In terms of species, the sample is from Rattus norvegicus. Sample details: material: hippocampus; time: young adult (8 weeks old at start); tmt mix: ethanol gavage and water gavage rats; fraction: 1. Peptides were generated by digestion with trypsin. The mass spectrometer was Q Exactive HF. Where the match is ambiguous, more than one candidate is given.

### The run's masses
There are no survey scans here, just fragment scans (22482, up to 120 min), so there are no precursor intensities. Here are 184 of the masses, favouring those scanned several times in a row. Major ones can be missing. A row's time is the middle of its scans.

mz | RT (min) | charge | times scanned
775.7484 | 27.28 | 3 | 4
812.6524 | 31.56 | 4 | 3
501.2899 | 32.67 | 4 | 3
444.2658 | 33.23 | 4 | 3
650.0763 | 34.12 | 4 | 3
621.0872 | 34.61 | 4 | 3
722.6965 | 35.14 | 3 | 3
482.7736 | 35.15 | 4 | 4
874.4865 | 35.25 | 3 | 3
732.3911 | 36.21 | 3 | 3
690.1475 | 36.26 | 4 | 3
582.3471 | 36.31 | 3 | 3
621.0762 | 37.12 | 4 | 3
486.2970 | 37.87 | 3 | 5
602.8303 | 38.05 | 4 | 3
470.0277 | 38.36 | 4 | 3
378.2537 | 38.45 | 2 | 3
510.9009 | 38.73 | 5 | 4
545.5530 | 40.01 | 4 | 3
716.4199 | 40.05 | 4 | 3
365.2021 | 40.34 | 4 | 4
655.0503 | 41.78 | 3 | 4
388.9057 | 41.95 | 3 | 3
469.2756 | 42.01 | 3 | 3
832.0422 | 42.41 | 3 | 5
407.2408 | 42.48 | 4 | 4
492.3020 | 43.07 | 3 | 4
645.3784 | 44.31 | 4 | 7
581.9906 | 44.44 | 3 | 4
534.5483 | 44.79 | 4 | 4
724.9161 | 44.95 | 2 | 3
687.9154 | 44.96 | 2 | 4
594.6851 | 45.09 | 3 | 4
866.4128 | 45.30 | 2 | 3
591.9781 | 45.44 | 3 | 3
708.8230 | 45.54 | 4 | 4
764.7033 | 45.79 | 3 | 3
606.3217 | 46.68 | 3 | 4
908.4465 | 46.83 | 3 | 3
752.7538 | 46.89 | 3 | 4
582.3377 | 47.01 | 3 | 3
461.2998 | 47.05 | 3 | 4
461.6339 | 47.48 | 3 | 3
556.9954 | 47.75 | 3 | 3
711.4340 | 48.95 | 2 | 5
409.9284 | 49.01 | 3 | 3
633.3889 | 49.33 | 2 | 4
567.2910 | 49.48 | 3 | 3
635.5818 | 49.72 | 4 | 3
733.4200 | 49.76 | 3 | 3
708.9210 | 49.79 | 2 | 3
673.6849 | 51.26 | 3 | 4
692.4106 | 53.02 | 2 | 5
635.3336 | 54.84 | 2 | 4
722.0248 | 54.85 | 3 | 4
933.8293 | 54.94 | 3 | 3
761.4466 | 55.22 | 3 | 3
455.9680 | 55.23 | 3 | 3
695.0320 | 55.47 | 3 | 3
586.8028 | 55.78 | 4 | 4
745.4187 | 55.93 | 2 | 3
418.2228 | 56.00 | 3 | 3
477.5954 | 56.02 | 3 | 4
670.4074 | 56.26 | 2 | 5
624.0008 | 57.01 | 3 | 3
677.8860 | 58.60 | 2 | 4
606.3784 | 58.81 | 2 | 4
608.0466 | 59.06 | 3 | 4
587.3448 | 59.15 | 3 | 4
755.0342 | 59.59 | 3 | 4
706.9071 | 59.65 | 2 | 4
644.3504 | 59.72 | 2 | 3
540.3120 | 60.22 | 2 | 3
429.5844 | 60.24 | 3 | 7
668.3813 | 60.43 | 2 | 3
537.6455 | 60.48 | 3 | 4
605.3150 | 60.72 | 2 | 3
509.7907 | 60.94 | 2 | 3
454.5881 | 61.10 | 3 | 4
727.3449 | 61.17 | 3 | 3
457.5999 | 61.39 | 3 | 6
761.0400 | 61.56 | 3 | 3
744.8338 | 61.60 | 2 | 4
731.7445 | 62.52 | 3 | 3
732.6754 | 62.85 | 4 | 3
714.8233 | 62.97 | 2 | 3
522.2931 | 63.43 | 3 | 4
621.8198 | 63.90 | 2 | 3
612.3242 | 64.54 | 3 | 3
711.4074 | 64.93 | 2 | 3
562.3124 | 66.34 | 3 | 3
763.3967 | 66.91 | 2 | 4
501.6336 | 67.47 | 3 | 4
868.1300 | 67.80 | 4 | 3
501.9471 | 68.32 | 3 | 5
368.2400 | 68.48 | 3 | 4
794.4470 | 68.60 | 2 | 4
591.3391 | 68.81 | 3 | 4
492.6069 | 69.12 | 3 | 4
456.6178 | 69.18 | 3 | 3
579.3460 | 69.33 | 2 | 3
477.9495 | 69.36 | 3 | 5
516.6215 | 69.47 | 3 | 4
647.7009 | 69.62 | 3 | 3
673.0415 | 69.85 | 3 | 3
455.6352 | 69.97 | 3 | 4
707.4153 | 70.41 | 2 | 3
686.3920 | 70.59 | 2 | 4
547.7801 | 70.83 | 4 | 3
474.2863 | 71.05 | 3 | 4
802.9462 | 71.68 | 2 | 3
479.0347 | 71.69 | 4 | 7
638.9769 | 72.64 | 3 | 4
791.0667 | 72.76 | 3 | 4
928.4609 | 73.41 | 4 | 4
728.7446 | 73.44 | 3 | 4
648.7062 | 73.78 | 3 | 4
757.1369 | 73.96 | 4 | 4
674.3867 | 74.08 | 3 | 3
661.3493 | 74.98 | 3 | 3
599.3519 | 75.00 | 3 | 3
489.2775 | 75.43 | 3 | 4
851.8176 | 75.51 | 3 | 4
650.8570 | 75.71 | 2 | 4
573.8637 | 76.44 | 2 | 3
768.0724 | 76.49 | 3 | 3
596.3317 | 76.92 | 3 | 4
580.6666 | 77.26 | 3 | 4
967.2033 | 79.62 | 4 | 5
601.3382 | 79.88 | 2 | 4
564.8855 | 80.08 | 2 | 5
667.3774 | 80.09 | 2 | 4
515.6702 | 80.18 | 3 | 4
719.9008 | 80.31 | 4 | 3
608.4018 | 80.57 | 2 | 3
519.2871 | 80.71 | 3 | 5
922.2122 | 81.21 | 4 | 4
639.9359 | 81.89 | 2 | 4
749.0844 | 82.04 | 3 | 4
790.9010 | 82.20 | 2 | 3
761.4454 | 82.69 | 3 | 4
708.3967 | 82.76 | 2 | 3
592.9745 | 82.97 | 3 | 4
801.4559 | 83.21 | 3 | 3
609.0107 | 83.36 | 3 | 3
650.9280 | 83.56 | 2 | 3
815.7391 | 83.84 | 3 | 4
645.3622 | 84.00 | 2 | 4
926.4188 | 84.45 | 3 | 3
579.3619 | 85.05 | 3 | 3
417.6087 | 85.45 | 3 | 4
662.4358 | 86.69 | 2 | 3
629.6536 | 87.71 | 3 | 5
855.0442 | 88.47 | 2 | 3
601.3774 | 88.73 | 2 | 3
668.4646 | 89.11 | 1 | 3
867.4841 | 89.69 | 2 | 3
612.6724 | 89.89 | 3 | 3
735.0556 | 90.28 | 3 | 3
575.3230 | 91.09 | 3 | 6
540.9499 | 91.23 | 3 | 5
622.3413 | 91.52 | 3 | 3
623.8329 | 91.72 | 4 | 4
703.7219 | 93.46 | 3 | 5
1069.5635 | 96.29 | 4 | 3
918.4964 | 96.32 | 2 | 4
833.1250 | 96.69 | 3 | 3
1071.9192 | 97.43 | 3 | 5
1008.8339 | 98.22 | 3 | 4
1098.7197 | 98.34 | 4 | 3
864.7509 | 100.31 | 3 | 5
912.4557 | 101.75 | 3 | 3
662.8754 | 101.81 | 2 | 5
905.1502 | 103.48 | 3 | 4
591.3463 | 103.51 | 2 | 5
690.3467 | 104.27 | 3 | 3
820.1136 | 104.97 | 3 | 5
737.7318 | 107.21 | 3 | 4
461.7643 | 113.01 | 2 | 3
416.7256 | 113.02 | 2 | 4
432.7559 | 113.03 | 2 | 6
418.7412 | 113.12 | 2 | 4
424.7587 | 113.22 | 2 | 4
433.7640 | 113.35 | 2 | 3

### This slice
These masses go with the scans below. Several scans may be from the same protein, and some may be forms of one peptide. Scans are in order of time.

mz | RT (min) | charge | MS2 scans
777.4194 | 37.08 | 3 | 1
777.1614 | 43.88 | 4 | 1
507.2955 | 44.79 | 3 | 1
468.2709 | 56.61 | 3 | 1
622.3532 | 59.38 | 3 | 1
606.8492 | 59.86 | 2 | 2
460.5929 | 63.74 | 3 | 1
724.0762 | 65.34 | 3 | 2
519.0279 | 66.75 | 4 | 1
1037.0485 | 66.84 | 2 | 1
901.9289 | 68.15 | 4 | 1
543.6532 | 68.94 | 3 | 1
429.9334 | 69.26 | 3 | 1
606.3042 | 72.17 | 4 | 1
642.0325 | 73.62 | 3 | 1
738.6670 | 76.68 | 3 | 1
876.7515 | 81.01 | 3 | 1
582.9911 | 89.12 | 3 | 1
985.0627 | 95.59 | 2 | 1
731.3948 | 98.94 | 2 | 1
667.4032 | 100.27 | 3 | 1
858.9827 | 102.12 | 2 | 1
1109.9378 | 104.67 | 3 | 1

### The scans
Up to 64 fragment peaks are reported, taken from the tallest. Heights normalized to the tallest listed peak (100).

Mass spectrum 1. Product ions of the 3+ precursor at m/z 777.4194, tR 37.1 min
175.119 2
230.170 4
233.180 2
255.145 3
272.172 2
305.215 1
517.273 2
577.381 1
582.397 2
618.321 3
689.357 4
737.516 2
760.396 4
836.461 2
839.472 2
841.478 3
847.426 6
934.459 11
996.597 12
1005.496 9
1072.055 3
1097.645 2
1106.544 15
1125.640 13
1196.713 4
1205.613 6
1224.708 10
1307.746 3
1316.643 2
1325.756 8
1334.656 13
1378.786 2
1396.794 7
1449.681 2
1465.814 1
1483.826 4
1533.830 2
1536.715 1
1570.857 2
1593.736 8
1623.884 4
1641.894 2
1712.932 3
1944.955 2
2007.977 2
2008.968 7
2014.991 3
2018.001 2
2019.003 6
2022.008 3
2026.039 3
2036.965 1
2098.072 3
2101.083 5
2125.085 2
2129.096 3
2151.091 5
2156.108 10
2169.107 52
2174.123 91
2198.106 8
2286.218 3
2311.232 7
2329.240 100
Call: [TMTpro]-K[TMTpro]GSDEVTASSAATGTSPR
P(correct): 99%
Other candidates: none
Annotated peaks:
1106.54	y12+
1334.66	y14+
1125.64	b5+
996.60	b4+
934.46	y10+
1224.71	b6+
1005.50	y11+
1593.74	y17+
1325.76	b7+
1396.79	b8+
1205.61	y13+
847.43	y9+
1483.83	b9+
689.36	y7+
1196.71	a6+
1623.88	b11-H2O+
760.40	y8+
255.15	y2-NH3+
1712.93	b12+
618.32	y6+
1307.75	b7-H2O+
1641.89	b11+
1570.86	b10+
737.52	b1+
1449.68	y15+
1097.65	a5+
272.17	y2+
517.27	y5+
1378.79	b8-H2O+
1316.64	y14-H2O+
175.12	y1+
1536.72	y16+
1465.81	b9-H2O+
305.22	cleaved tag

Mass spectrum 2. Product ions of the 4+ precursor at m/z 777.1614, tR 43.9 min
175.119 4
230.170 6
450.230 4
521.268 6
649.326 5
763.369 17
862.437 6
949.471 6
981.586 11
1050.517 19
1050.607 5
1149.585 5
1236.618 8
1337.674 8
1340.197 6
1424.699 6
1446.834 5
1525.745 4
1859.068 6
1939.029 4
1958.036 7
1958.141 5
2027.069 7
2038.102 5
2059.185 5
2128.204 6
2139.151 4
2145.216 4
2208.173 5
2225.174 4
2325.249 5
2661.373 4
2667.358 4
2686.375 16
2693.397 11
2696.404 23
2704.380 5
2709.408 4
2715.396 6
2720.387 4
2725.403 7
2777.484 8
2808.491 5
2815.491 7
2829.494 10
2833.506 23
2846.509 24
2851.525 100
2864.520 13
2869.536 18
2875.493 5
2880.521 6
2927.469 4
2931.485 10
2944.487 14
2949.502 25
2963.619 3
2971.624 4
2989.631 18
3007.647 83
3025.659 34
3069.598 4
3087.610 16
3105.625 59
Call: [TMTpro]-K[TMTpro]EDS[Phospho]K[TMTpro]TSTSVTSVNQASTSR
P(correct): 98%
Other candidates: none
Annotated peaks:
3105.63	prec+
1050.52	y10+
763.37	y7+
981.59	b3+
1236.62	y12+
1337.67	y13+
1958.04	y16+
2027.07	y17-H3PO4+
2725.40	b17-H2O+
949.47	y9+
521.27	y5+
1424.70	y14+
1859.07	b9-H3PO4+
862.44	y8+
1149.59	y11+
2059.19	b11-H3PO4+
1958.14	b10-H3PO4+
1050.61	b4-H3PO4+
2038.10	b10-H2O+
649.33	y6+
2325.25	b13-H2O+
1939.03	b9-H2O+
450.23	y4+
1525.75	y15+
175.12	y1+
2139.15	b11-H2O+

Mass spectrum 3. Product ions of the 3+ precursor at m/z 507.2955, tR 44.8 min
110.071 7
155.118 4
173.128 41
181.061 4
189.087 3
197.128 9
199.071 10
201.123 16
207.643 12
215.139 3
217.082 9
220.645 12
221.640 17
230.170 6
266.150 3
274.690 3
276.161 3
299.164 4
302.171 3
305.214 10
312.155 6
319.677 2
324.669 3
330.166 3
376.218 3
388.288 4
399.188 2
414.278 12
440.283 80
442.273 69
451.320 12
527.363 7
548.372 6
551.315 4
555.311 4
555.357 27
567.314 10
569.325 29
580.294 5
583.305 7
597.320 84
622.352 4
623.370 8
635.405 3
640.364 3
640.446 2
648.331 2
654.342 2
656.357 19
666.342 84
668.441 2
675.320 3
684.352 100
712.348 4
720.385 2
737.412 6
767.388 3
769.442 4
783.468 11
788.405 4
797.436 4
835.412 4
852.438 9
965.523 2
Call: [TMTpro]-HLLDNDGK[TMTpro]
P(correct): 99%
Other candidates: none
Annotated peaks:
442.27	b1+
555.36	b2+
221.64	b1++
451.32	y1+
414.28	a1+
783.47	b4+
305.21	cleaved tag
852.44	y5+
623.37	y3+
527.36	a2+
110.07	imm(H)
737.41	y4+
835.41	y5-NH3+
668.44	b3+
965.52	y6+
640.45	a3+
720.39	y4-NH3+

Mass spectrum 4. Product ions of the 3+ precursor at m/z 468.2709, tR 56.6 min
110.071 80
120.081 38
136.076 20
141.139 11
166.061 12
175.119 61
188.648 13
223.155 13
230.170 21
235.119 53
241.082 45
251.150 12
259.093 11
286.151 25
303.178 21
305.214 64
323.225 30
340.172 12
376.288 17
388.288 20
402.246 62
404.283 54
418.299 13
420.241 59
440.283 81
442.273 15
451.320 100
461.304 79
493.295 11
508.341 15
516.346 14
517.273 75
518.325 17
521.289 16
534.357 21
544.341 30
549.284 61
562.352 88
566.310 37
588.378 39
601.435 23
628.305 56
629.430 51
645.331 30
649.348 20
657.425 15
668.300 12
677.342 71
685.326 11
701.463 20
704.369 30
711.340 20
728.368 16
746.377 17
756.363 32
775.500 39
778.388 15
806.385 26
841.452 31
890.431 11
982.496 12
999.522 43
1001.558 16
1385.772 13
Call: [TMTpro]-VGTLT[Dehydrated]QDVQR
P(correct): 85%
Other candidates: none
Annotated peaks:
562.35	b3+
461.30	b2+
517.27	y4+
305.21	cleaved tag
402.25	y3+
175.12	y1+
628.31	y5-NH3+
404.28	b1+
999.52	y9+
841.45	y7+
645.33	y5+
544.34	b3-H2O+
286.15	y2-NH3+
303.18	y2+
534.36	a3+
711.34	y6-NH3+
376.29	a1+
728.37	y6+
1001.56	b7+
657.43	b4-H2O+
982.50	y9-NH3+

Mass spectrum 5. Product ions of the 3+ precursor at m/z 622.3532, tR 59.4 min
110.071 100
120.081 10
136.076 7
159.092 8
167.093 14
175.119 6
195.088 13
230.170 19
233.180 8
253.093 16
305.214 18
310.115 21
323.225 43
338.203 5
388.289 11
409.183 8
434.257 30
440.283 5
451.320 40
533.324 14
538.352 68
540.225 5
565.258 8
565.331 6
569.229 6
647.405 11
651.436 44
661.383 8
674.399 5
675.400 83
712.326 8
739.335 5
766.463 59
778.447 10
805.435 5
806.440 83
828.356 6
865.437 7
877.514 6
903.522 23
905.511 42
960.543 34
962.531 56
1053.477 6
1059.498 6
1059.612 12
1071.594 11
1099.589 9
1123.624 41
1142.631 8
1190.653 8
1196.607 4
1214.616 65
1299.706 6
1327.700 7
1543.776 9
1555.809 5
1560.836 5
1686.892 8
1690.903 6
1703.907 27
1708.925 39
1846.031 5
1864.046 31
Call: [TMTpro]-EQLMVGHDISK[TMTpro]
P(correct): 99%
Other candidates: none
Annotated peaks:
110.07	imm(H)
675.40	b3+
806.44	b4+
538.35	y2+
1214.62	b8+
766.46	y4+
962.53	b6+
651.44	y3+
905.51	b5+
451.32	y1+
960.54	y6+
434.26	b1+
903.52	y5+
310.12	internal GHD
305.21	cleaved tag
253.09	internal HD
167.09	internal GH-CO
195.09	internal GH
1059.61	y7+
647.41	a3+
1071.59	a7+
778.45	a4+
1099.59	b7+
409.18	internal VGHD
1190.65	y8+
1327.70	b9+
877.51	a5+
1299.71	a9+
1196.61	b8-H2O+

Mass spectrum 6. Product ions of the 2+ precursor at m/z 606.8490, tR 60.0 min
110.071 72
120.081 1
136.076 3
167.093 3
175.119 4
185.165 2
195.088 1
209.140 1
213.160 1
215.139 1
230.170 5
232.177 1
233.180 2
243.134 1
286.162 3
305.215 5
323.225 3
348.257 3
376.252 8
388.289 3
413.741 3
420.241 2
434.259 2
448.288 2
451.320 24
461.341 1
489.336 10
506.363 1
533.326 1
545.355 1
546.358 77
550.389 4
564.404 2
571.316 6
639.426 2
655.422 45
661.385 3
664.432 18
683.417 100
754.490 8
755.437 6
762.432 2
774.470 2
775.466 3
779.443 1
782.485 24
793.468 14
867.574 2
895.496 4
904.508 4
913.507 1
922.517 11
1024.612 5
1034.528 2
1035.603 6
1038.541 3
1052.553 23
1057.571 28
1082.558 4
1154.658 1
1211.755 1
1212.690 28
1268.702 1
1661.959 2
Call: [TMTpro]-DLQIYTR
P(correct): 90%
Other candidates: none
Annotated peaks:
1212.69	prec+
305.22	cleaved tag
175.12	y1+
661.39	b3+
136.08	imm(Y)
774.47	b4+
420.24	b1+
533.33	b2+

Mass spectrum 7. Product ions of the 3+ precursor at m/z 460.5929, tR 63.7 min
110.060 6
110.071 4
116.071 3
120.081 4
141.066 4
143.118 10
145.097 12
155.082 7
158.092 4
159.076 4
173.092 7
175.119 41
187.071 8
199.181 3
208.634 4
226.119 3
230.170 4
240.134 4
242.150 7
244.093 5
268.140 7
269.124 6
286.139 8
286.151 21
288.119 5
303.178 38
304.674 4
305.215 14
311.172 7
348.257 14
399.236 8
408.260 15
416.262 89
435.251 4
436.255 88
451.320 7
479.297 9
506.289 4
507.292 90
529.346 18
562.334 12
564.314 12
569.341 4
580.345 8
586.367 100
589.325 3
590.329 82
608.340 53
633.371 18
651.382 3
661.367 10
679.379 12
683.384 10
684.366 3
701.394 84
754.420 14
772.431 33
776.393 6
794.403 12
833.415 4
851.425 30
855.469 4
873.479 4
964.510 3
Call: [TMTpro]-SPASM[Oxidation]GIIQR
P(correct): 98%
Other candidates: none
Annotated peaks:
586.37	y5+
416.26	y3+
175.12	y1+
303.18	y2+
851.43	b6+
286.15	y2-NH3+
529.35	y4+
305.22	cleaved tag
794.40	b5+
399.24	y3-NH3+
776.39	b5-H2O+
158.09	y1-NH3+
569.34	y5-NH3+
833.42	b6-H2O+
208.63	y3++
964.51	b7+

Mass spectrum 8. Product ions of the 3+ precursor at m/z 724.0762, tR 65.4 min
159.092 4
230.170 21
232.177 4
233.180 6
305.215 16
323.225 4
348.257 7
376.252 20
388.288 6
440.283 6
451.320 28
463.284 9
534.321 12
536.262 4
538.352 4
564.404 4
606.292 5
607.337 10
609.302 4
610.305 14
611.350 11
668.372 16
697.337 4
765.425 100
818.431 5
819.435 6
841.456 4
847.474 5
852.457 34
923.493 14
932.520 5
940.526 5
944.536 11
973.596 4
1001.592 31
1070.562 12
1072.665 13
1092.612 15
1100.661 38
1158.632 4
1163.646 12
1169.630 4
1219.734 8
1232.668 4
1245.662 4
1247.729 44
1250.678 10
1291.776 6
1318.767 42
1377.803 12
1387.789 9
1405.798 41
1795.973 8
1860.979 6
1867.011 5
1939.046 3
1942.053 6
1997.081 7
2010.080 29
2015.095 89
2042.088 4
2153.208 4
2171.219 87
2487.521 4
Call: [TMTpro]-QSSPNLQVSSDGTLK[TMTpro] picked at isotope +1
P(correct): 40%
Other candidates: none
Annotated peaks:
451.32	y1+
305.22	cleaved tag
1092.61	y8-H2O+
607.34	b3+
819.44	b5+ 13C
818.43	b5+
564.40	y2+
1158.63	b8+

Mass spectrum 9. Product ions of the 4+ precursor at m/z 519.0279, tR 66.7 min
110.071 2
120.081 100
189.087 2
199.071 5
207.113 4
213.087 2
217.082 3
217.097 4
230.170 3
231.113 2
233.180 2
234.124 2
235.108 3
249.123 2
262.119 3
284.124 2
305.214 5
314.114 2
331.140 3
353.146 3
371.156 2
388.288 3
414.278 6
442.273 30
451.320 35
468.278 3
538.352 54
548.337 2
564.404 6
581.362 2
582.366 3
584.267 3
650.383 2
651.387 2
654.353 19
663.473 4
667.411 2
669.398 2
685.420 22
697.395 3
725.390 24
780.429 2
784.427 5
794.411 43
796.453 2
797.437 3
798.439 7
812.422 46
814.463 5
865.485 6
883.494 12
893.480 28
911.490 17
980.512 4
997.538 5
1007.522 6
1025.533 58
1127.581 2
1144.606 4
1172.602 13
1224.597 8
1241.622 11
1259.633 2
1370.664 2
Call: [TMTpro]-HPDASVNFSEFSK[TMTpro]
P(correct): 99%
Other candidates: none
Annotated peaks:
120.08	imm(F)
1025.53	b7+
538.35	y2+
812.42	b5+
794.41	b5-H2O+
451.32	y1+
442.27	b1+
893.48	b6-H2O+
725.39	b4+
685.42	y3+
654.35	b3+
911.49	b6+
1172.60	b8+
883.49	a6+
1241.62	b9-H2O+
1007.52	b7-H2O+
414.28	a1+
997.54	a7+
814.46	y4+
305.21	cleaved tag
199.07	internal SE-H2O
784.43	a5+
207.11	internal FS-CO
1144.61	y7-H2O+
217.10	internal FS-H2O
217.08	internal SE
584.27	internal PDASVN
797.44	y4-NH3+
262.12	internal NF
235.11	internal FS
697.40	a4+
1370.66	b10-H2O+
110.07	imm(H)
371.16	internal PDAS
796.45	y4-H2O+
284.12	internal PDA
213.09	internal PD
667.41	y3-H2O+
234.12	internal NF-CO
1259.63	b9+
189.09	internal SE-CO

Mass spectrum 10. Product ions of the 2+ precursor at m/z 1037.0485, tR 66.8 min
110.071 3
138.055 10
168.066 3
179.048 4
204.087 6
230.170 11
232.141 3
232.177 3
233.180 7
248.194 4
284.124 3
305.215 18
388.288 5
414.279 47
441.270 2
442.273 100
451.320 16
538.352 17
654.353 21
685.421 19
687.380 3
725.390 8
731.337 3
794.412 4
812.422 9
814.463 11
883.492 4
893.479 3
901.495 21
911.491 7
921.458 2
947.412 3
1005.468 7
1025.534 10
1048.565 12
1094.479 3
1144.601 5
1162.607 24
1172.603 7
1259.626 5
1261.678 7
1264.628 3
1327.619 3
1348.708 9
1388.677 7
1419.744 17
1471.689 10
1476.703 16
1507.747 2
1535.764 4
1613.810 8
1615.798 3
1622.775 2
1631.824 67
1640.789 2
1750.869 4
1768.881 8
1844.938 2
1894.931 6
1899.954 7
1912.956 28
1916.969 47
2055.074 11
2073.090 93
Same neutral mass as scan 9, at another charge and at about the same time. Recurring here: that scan's b6+, b7+, b8+, b9+, y1+, y2+, y3+ and y4+.
Call: [TMTpro]-HPDASVNFSEFSK[TMTpro]
P(correct): 99%
Other candidates: none
Annotated peaks:
442.27	b1+
2073.09	prec+
1631.82	y12+
414.28	a1+
1162.61	y7+
901.50	y5+
654.35	b3+
685.42	y3+
305.22	cleaved tag
538.35	y2+
1419.74	y10+
451.32	y1+
1048.57	y6+
814.46	y4+
1025.53	b7+
812.42	b5+
1348.71	y9+
725.39	b4+
1613.81	y12-H2O+
1388.68	b10+
911.49	b6+
1261.68	y8+
1172.60	b8+
1259.63	b9+
1144.60	y7-H2O+
883.49	y5-H2O+
794.41	b5-H2O+
893.48	b6-H2O+
110.07	imm(H)
284.12	internal PDA
1622.78	b12+

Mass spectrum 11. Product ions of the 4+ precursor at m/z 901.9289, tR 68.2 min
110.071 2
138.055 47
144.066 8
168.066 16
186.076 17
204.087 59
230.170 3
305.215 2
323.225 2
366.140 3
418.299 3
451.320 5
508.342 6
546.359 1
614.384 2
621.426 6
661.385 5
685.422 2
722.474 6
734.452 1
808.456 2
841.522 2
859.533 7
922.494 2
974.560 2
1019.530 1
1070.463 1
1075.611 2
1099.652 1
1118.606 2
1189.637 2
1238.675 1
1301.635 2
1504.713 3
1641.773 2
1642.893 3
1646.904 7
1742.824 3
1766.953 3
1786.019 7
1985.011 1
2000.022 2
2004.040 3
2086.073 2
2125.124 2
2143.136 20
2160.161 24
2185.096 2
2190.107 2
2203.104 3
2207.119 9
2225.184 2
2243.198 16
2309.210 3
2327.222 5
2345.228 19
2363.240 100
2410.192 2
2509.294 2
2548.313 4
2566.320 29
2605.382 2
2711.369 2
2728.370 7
Call: [TMTpro]-IQDFN[Glycan:HexNAc4Hex3Fuc1]YTDHTLGK[TMTpro]
P(correct): 90%
Other candidates: none
Annotated peaks:
2363.24	Y1+
204.09	HexNAc oxonium
138.06	HexNAc fragment oxonium
2566.32	Y2+
2160.16	Y0+
186.08	HexNAc-H2O oxonium
168.07	HexNAc-2H2O oxonium
144.07	HexNAc fragment oxonium
859.53	y5+
2728.37	Y3+
621.43	y3+
722.47	y4+
508.34	y2+
451.32	y1+
661.39	b3+
418.30	b1+
366.14	HexHexNAc oxonium
1075.61	y7+
305.22	cleaved tag
110.07	imm(H)
974.56	y6+
841.52	y5-H2O+
1301.64	b8+
808.46	b4+
922.49	b5+
2509.29	Y1+Fuc+
1238.68	y8+
546.36	b2+

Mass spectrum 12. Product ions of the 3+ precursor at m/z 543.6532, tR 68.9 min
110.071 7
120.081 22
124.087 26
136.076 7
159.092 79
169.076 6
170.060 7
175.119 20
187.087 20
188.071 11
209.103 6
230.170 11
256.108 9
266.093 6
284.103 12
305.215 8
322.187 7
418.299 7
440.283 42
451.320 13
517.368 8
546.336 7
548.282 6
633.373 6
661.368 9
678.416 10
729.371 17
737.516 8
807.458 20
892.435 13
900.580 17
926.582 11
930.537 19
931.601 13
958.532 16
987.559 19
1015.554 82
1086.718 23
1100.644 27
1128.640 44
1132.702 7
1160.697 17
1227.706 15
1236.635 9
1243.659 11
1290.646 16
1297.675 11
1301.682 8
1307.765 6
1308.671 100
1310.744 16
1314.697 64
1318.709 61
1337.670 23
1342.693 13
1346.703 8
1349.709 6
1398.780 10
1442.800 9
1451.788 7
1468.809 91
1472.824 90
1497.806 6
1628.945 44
Call: [TMTpro]-K[TMTpro]YPYFFR
P(correct): 90%
Other candidates: none
Annotated peaks:
1628.95	prec+
120.08	imm(F)
175.12	y1+
900.58	b2+
1160.70	b4+
729.37	y5+
892.44	y6+
305.22	cleaved tag
737.52	b1+
1132.70	a4+
322.19	y2+
136.08	imm(Y)
1307.77	b5+

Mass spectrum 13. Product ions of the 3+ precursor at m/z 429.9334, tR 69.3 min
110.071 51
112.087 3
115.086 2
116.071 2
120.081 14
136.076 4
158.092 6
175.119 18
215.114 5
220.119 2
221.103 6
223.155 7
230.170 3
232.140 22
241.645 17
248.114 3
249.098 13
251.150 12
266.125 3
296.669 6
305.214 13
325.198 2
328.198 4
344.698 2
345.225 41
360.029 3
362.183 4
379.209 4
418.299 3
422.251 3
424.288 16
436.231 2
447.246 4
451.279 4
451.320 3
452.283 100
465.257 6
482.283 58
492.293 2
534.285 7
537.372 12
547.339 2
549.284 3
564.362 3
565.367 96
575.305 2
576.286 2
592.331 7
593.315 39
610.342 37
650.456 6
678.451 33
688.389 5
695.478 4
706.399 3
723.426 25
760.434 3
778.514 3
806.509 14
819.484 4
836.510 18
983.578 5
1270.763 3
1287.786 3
Call: [TMTpro]-FLLQHLGR
P(correct): 99%
Other candidates: none
Annotated peaks:
452.28	b1+
565.37	b2+
482.28	y4+
110.07	imm(H)
345.23	y3+
593.32	y5-NH3+
610.34	y5+
678.45	b3+
723.43	y6+
232.14	y2+
175.12	y1+
836.51	y7+
241.65	y4++
424.29	a1+
806.51	b4+
120.08	imm(F)
305.21	cleaved tag
251.15	internal HL
537.37	a2+
223.16	internal HL-CO
465.26	y4-NH3+
650.46	a3+
158.09	y1-NH3+
215.11	y2-NH3+
379.21	internal LQH
328.20	y3-NH3+
819.48	y7-NH3+
1287.79	prec+
266.13	internal QH
706.40	y6-NH3+
778.51	a4+
112.09	imm(R-NH3)
436.23	internal QHLG
492.29	internal LLQH

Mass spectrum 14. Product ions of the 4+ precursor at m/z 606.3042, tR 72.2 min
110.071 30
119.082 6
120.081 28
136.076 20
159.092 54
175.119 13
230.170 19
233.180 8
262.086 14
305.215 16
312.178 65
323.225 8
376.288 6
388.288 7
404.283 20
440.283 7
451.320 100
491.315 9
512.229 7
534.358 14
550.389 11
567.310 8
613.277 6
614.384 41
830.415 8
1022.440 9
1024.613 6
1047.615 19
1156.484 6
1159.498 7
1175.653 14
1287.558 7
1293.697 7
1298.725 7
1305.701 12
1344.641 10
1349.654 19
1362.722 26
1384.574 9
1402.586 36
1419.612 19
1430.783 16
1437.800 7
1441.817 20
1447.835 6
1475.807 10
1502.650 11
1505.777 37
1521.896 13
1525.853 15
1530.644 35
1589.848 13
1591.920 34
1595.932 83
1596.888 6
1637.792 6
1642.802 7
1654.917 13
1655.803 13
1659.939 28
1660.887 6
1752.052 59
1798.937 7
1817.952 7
Call: TC[Carbamidomethyl]IHTFFDHQDQVWGVK[TMTpro]
P(correct): 99%
Other candidates: none
Annotated peaks:
451.32	y1+
159.09	imm(W)
1402.59	b11+
1530.64	b12+
110.07	imm(H)
120.08	imm(F)
305.22	cleaved tag
262.09	b2+
1502.65	a12+
550.39	y2+
1384.57	b11-H2O+
1022.44	b8+
512.23	b4+
1287.56	b10+
1159.50	b9+
613.28	b5+

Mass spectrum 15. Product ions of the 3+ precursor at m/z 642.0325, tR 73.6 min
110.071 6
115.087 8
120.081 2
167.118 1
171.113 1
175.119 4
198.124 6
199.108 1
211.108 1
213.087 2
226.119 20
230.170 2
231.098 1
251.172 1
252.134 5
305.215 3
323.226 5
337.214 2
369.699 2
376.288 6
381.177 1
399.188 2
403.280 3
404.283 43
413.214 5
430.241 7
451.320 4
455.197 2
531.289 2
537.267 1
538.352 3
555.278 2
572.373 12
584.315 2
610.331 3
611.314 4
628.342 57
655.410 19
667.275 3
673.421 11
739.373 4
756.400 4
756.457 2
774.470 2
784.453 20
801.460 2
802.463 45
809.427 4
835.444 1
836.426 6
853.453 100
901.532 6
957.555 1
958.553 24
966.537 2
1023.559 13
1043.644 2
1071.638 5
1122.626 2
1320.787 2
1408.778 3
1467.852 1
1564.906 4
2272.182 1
Call: [TMTpro]-VPATEVGLPQPTPSAR
P(correct): 99%
Other candidates: none
Annotated peaks:
853.45	y8+
628.34	y6+
802.46	b5+
404.28	b1+
958.55	b7+
784.45	b5-H2O+
226.12	internal PQ
655.41	b4-H2O+
1023.56	y10+
572.37	b3+
673.42	b4+
430.24	y4+
901.53	b6+
198.12	internal PQ-CO
836.43	y8-NH3+
376.29	a1+
413.21	y4-NH3+
1071.64	b8+
175.12	y1+
756.40	y7+
739.37	y7-NH3+
611.31	y6-NH3+
610.33	y6-H2O+
305.22	cleaved tag
213.09	internal TE-H2O
966.54	y9+
774.47	a5+
369.70	y7-H2O++
1043.64	a8+
1122.63	y11+
555.28	internal PATEVG
531.29	y5+
399.19	internal PATE
231.10	internal TE
199.11	internal PT
171.11	internal GL
835.44	y8-H2O+

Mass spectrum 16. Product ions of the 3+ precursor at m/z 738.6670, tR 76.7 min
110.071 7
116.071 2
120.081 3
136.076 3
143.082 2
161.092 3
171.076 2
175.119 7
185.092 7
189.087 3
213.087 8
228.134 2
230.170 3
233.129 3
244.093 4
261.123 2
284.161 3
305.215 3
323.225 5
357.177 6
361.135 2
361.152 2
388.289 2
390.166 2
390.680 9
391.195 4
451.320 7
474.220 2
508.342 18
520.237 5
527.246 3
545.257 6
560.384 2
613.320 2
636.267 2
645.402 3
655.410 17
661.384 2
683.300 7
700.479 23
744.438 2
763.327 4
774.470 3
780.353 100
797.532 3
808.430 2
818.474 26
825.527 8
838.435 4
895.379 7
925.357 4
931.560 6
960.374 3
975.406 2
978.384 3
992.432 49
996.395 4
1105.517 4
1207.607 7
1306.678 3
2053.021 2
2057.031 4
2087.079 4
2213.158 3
Call: STSSC[Carbamidomethyl]ISSDALLPDPYESER
P(correct): 99%
Other candidates: none
Annotated peaks:
780.35	y6+
992.43	y8+
390.68	y6++
213.09	internal PD
683.30	y5+
895.38	y7+
175.12	y1+
185.09	internal PD-CO
520.24	y4+
391.20	y3+
925.36	b9+
996.40	b10+
763.33	y6-NH3+
1105.52	y9+
189.09	b2+
136.08	imm(Y)
978.38	b10-H2O+
233.13	internal PY-CO
161.09	a2+
171.08	b2-H2O+
390.17	internal PYE
636.27	b6+
361.15	internal SC[Carbamidomethyl]I
361.14	internal SSDA
261.12	internal PY
975.41	y8-NH3+

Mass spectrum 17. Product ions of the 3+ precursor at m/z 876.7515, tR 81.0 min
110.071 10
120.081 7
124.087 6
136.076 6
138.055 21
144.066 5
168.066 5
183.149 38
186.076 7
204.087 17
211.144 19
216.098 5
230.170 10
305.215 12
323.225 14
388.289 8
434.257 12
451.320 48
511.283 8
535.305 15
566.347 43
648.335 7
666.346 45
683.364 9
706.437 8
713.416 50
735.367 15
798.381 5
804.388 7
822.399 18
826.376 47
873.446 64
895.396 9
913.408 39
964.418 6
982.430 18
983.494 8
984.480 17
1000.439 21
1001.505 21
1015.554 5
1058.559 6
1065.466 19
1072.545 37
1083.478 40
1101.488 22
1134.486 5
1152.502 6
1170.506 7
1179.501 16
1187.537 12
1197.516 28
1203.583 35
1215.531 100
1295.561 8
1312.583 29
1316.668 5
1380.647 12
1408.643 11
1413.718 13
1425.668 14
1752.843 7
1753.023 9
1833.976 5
Call: [TMTpro]-ETMC[Carbamidomethyl]SSTNPIMAQC[Carbamidomethyl]FDK[TMTpro]
P(correct): 99%
Other candidates: none
Annotated peaks:
1215.53	b8+
873.45	y4+
713.42	y3+
451.32	y1+
826.38	b4+
666.35	b3+
566.35	y2+
1083.48	b7-H2O+
913.41	b5+
183.15	internal PI-CO
1072.55	y6+
1203.58	y7+
1312.58	b9+
1197.52	b8-H2O+
1101.49	b7+
1000.44	b6+
1001.51	y5+
211.14	internal PI
982.43	b6-H2O+
984.48	y5-NH3+
535.31	b2+
1425.67	b10+
1413.72	y9+
434.26	b1+
305.22	cleaved tag
1187.54	a8+
1408.64	b10-NH3+
895.40	b5-H2O+
1295.56	b9-NH3+
983.49	y5-H2O+
120.08	imm(F)
648.34	b3-H2O+
798.38	a4+
1316.67	y8+
216.10	internal TN

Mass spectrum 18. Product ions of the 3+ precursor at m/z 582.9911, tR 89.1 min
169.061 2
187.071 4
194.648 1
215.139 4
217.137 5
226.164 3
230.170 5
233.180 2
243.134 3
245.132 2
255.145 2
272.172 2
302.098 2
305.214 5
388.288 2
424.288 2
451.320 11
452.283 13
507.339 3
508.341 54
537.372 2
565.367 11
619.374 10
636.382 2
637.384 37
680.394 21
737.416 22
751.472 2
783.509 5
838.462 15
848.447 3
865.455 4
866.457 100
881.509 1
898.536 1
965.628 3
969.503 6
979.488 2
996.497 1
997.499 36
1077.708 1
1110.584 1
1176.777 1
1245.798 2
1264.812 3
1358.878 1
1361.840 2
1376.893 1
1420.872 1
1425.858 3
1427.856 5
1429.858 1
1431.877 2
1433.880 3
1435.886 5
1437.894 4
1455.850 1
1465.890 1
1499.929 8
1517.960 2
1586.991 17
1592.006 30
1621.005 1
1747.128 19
Call: [TMTpro]-FIDGEMLEGK[TMTpro]
P(correct): 99%
Other candidates: none
Annotated peaks:
866.46	b5+
508.34	y2+
637.38	y3+
997.50	b6+
737.42	b4+
680.39	b3+
838.46	a5+
452.28	b1+
565.37	b2+
451.32	y1+
619.37	y3-H2O+
969.50	a6+
217.14	internal ML-CO
305.21	cleaved tag
187.07	internal GE
215.14	internal LE-CO
243.13	internal LE
226.16	y1++
848.45	b5-H2O+
424.29	a1+
979.49	b6-H2O+
302.10	internal DGE
169.06	internal GE-H2O
537.37	a2+
245.13	internal ML
881.51	y5+
1110.58	b7+

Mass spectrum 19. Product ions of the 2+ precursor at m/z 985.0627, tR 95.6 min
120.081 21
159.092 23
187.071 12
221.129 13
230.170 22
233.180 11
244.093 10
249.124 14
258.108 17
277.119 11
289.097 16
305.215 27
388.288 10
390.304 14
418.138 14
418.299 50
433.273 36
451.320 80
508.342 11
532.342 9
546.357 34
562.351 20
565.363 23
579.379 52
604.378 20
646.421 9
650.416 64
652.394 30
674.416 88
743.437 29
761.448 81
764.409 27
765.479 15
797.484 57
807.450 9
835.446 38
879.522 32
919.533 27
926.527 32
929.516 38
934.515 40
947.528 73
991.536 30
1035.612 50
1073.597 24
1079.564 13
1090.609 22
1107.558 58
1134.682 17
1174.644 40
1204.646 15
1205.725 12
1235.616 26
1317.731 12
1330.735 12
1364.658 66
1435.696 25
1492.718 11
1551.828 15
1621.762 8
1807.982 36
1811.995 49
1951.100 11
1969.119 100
Call: [TMTpro]-LWC[Carbamidomethyl]AVGVNLSGGK[TMTpro]
P(correct): 99%
Other candidates: none
Annotated peaks:
1969.12	prec+
451.32	y1+
418.30	b1+
1035.61	y8+
934.52	b5+
835.45	b4+
879.52	y6+
991.54	b6+
652.39	y4+
305.22	cleaved tag
764.41	b3+
565.36	y3+
159.09	imm(W)
1090.61	b7+
604.38	b2+
1134.68	y9+
765.48	y5+
1551.83	y12+
1204.65	b8+
390.30	a1+
1205.73	y10+
1317.73	b9+
508.34	y2+
807.45	a4+
Probably co-isolated: [TMTpro]-QLQSWC[Carbamidomethyl]QEAGEGVTFEFAQK[TMTpro] (3+, m/z 984.50): b2+ 546.36, y2+ 579.38, y3+ 650.42, b3+ 674.42, b4+ 761.45, y4+ 797.48, y5+ 926.53, b5+ 947.53, y6+ 1073.60, b6+ 1107.56, y7+ 1174.64, b7+ 1235.62, y9+ 1330.74, b8+ 1364.66, b9+ 1435.70, b10+ 1492.72, b11+ 1621.76

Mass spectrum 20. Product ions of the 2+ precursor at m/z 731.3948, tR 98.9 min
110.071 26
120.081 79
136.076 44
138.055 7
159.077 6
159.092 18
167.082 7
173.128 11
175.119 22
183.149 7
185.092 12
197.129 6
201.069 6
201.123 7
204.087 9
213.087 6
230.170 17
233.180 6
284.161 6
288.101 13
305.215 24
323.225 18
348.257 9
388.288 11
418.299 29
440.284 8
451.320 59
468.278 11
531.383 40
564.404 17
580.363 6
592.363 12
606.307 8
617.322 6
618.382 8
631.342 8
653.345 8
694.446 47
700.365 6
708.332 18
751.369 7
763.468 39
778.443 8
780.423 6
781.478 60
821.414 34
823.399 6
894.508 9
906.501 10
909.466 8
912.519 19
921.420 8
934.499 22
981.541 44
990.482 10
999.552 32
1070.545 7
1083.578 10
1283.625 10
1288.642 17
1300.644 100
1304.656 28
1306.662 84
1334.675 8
Call: [TMTpro]-SSIWQFFSR
P(correct): 90%
Other candidates: none
Annotated peaks:
120.08	imm(F)
305.22	cleaved tag
175.12	y1+
159.09	imm(W)
592.36	b3+
906.50	b5+
778.44	b4+
1070.55	y8+

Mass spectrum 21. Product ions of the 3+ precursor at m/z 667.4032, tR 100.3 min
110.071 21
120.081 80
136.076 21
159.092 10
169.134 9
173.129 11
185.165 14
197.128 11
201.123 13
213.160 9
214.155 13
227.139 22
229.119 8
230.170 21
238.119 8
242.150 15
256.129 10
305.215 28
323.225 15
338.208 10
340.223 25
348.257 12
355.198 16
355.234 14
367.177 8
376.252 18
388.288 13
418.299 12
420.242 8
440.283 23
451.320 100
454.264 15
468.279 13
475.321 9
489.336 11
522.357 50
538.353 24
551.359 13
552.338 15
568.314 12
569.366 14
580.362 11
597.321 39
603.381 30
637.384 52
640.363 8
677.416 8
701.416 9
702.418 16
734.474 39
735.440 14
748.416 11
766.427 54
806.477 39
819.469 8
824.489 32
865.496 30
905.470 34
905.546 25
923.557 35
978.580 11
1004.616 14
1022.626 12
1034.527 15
Call: QLLLTPSAVVIVEDAK[TMTpro]
P(correct): 99%
Other candidates: none
Annotated peaks:
451.32	y1+
766.43	y4+
637.38	y3+
522.36	y2+
806.48	b8-H2O+
923.56	b9+
824.49	b8+
865.50	y5+
305.22	cleaved tag
905.55	b9-H2O+
355.20	internal PSAV
242.15	b2+
552.34	b5-NH3+
454.26	internal PSAVV
185.17	internal VI-CO
735.44	b7-H2O+
1004.62	b10-H2O+
569.37	b5+
355.23	b3+
551.36	b5-H2O+
201.12	internal VE-CO
214.16	a2+
1022.63	b10+
748.42	y4-H2O+
978.58	y6+
338.21	b3-NH3+
256.13	internal PSA
213.16	internal VI
229.12	internal VE
238.12	internal PSA-H2O

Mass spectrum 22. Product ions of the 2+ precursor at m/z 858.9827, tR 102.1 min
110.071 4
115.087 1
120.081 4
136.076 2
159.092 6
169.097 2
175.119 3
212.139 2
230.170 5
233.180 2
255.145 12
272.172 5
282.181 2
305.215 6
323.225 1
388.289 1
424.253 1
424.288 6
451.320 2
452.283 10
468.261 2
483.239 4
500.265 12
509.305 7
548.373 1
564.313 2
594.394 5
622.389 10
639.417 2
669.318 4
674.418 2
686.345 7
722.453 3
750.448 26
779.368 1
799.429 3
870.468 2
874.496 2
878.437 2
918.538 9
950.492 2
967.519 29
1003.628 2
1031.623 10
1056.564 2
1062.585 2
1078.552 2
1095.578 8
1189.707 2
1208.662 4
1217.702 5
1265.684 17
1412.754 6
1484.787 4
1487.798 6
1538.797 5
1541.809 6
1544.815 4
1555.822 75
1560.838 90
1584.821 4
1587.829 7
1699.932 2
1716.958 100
Call: [TMTpro]-FGLQPALWPMPR
P(correct): 99%
Other candidates: none
Annotated peaks:
1716.96	prec+
967.52	y8+
750.45	b4+
1265.68	y11+
500.27	y4+
255.15	y2-NH3+
1031.62	b7+
452.28	b1+
622.39	b3+
918.54	b6+
1095.58	y9+
686.35	y5+
509.31	b2+
305.22	cleaved tag
159.09	imm(W)
424.29	a1+
1217.70	b8+
272.17	y2+
594.39	a3+
120.08	imm(F)
483.24	y4-NH3+
669.32	y5-NH3+
1208.66	y10+
722.45	a4+
175.12	y1+
799.43	y6+
282.18	internal PAL
1078.55	y9-NH3+
950.49	y8-NH3+
1189.71	a8+
1003.63	a7+
870.47	y7+
468.26	internal PALW

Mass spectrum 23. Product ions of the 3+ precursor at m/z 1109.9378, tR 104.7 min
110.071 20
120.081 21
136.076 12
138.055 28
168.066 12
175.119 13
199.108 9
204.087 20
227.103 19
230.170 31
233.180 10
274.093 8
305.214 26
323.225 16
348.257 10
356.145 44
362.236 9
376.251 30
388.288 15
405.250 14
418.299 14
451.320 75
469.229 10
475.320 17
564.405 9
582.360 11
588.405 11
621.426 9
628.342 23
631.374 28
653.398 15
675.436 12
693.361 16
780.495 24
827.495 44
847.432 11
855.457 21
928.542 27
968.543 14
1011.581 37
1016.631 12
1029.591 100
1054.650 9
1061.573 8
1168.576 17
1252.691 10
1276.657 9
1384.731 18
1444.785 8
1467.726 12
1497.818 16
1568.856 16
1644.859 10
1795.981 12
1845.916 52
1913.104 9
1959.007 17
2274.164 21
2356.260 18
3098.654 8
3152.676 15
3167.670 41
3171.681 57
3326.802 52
Call: [TMTpro]-GIISILDEEC[Carbamidomethyl]LRPGEATDLTFLEK[TMTpro]
P(correct): 90%
Other candidates: none
Annotated peaks:
451.32	y1+
305.21	cleaved tag
120.08	imm(F)
2274.16	b18+
475.32	b2+
1016.63	b7+
675.44	b4+
588.41	b3+
1054.65	y6+
362.24	b1+

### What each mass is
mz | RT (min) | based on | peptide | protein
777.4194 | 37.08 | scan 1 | [TMTpro]-K[TMTpro]GSDEVTASSAATGTSPR | Cast
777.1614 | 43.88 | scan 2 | [TMTpro]-K[TMTpro]EDS[Phospho]K[TMTpro]TSTSVTSVNQASTSR | Gabbr2
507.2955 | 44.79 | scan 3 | [TMTpro]-HLLDNDGK[TMTpro] | Cast
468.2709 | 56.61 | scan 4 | [TMTpro]-VGTLT[Dehydrated]QDVQR | Gabbr2
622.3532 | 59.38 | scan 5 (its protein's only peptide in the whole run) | [TMTpro]-EQLMVGHDISK[TMTpro] | Scgn (rests on one peptide)
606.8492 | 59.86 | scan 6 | [TMTpro]-DLQIYTR | Myo1c
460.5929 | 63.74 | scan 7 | [TMTpro]-SPASM[Oxidation]GIIQR | Gpat3
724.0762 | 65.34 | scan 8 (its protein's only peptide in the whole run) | [TMTpro]-QSSPNLQVSSDGTLK[TMTpro] picked at isotope +1 (only a guess) | Pcdhgc5, if the peptide is right (rests on one peptide)
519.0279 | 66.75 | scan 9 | [TMTpro]-HPDASVNFSEFSK[TMTpro] | Hmgb1
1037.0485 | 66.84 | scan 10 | [TMTpro]-HPDASVNFSEFSK[TMTpro] | Hmgb1
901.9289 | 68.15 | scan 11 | [TMTpro]-IQDFN[Glycan:HexNAc4Hex3Fuc1]YTDHTLGK[TMTpro] | Gabbr2
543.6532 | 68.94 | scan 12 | [TMTpro]-K[TMTpro]YPYFFR | Gabbr2
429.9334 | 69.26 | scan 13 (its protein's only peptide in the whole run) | [TMTpro]-FLLQHLGR | Pik3r2 (rests on one peptide)
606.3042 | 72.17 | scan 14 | TC[Carbamidomethyl]IHTFFDHQDQVWGVK[TMTpro] | Skic8
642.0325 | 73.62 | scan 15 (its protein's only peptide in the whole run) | [TMTpro]-VPATEVGLPQPTPSAR | Prr36 (rests on one peptide)
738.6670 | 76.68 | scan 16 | STSSC[Carbamidomethyl]ISSDALLPDPYESER | Setd7
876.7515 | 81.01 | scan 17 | [TMTpro]-ETMC[Carbamidomethyl]SSTNPIMAQC[Carbamidomethyl]FDK[TMTpro] | Myo1c
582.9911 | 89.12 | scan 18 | [TMTpro]-FIDGEMLEGK[TMTpro] | Setd7
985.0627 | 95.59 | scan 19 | [TMTpro]-LWC[Carbamidomethyl]AVGVNLSGGK[TMTpro] | Spag9
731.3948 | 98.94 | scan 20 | [TMTpro]-SSIWQFFSR | Spag9
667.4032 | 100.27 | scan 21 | QLLLTPSAVVIVEDAK[TMTpro] | Myo1c
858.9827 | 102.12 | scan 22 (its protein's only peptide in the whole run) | [TMTpro]-FGLQPALWPMPR | Hexb (rests on one peptide)
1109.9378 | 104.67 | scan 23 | [TMTpro]-GIISILDEEC[Carbamidomethyl]LRPGEATDLTFLEK[TMTpro] | Myo1c

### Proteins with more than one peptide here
- Scans 1 and 3: 2 peptides of Calpastatin (Cast, P27321). These scans cover residues 42-59 and 625-632 of its 713 residues.
- Scans 2, 4, 11 and 12: 4 peptides of Gamma-aminobutyric acid type B receptor subunit 2 (Gabbr2, O88871). These scans cover residues 167-173, 197-206, 384-396 and 767-786 of its 940 residues.
- Scans 6, 17, 21 and 23: 4 peptides of Unconventional myosin-Ic (Myo1c, Q63355). These scans cover residues 73-79, 470-493, 553-569 and 920-935 of its 1044 residues.
- Scans 16 and 18: 2 peptides of Histone-lysine N-methyltransferase SETD7 (Setd7, A0A8I6A0F7). These scans cover residues 160-169 and 197-216 of its 367 residues.
- Scans 19 and 20: 2 peptides of C-Jun-amino-terminal kinase-interacting protein 4 (Spag9, A0A0G2K6E8). These scans cover residues 554-562 and 691-703 of its 1352 residues.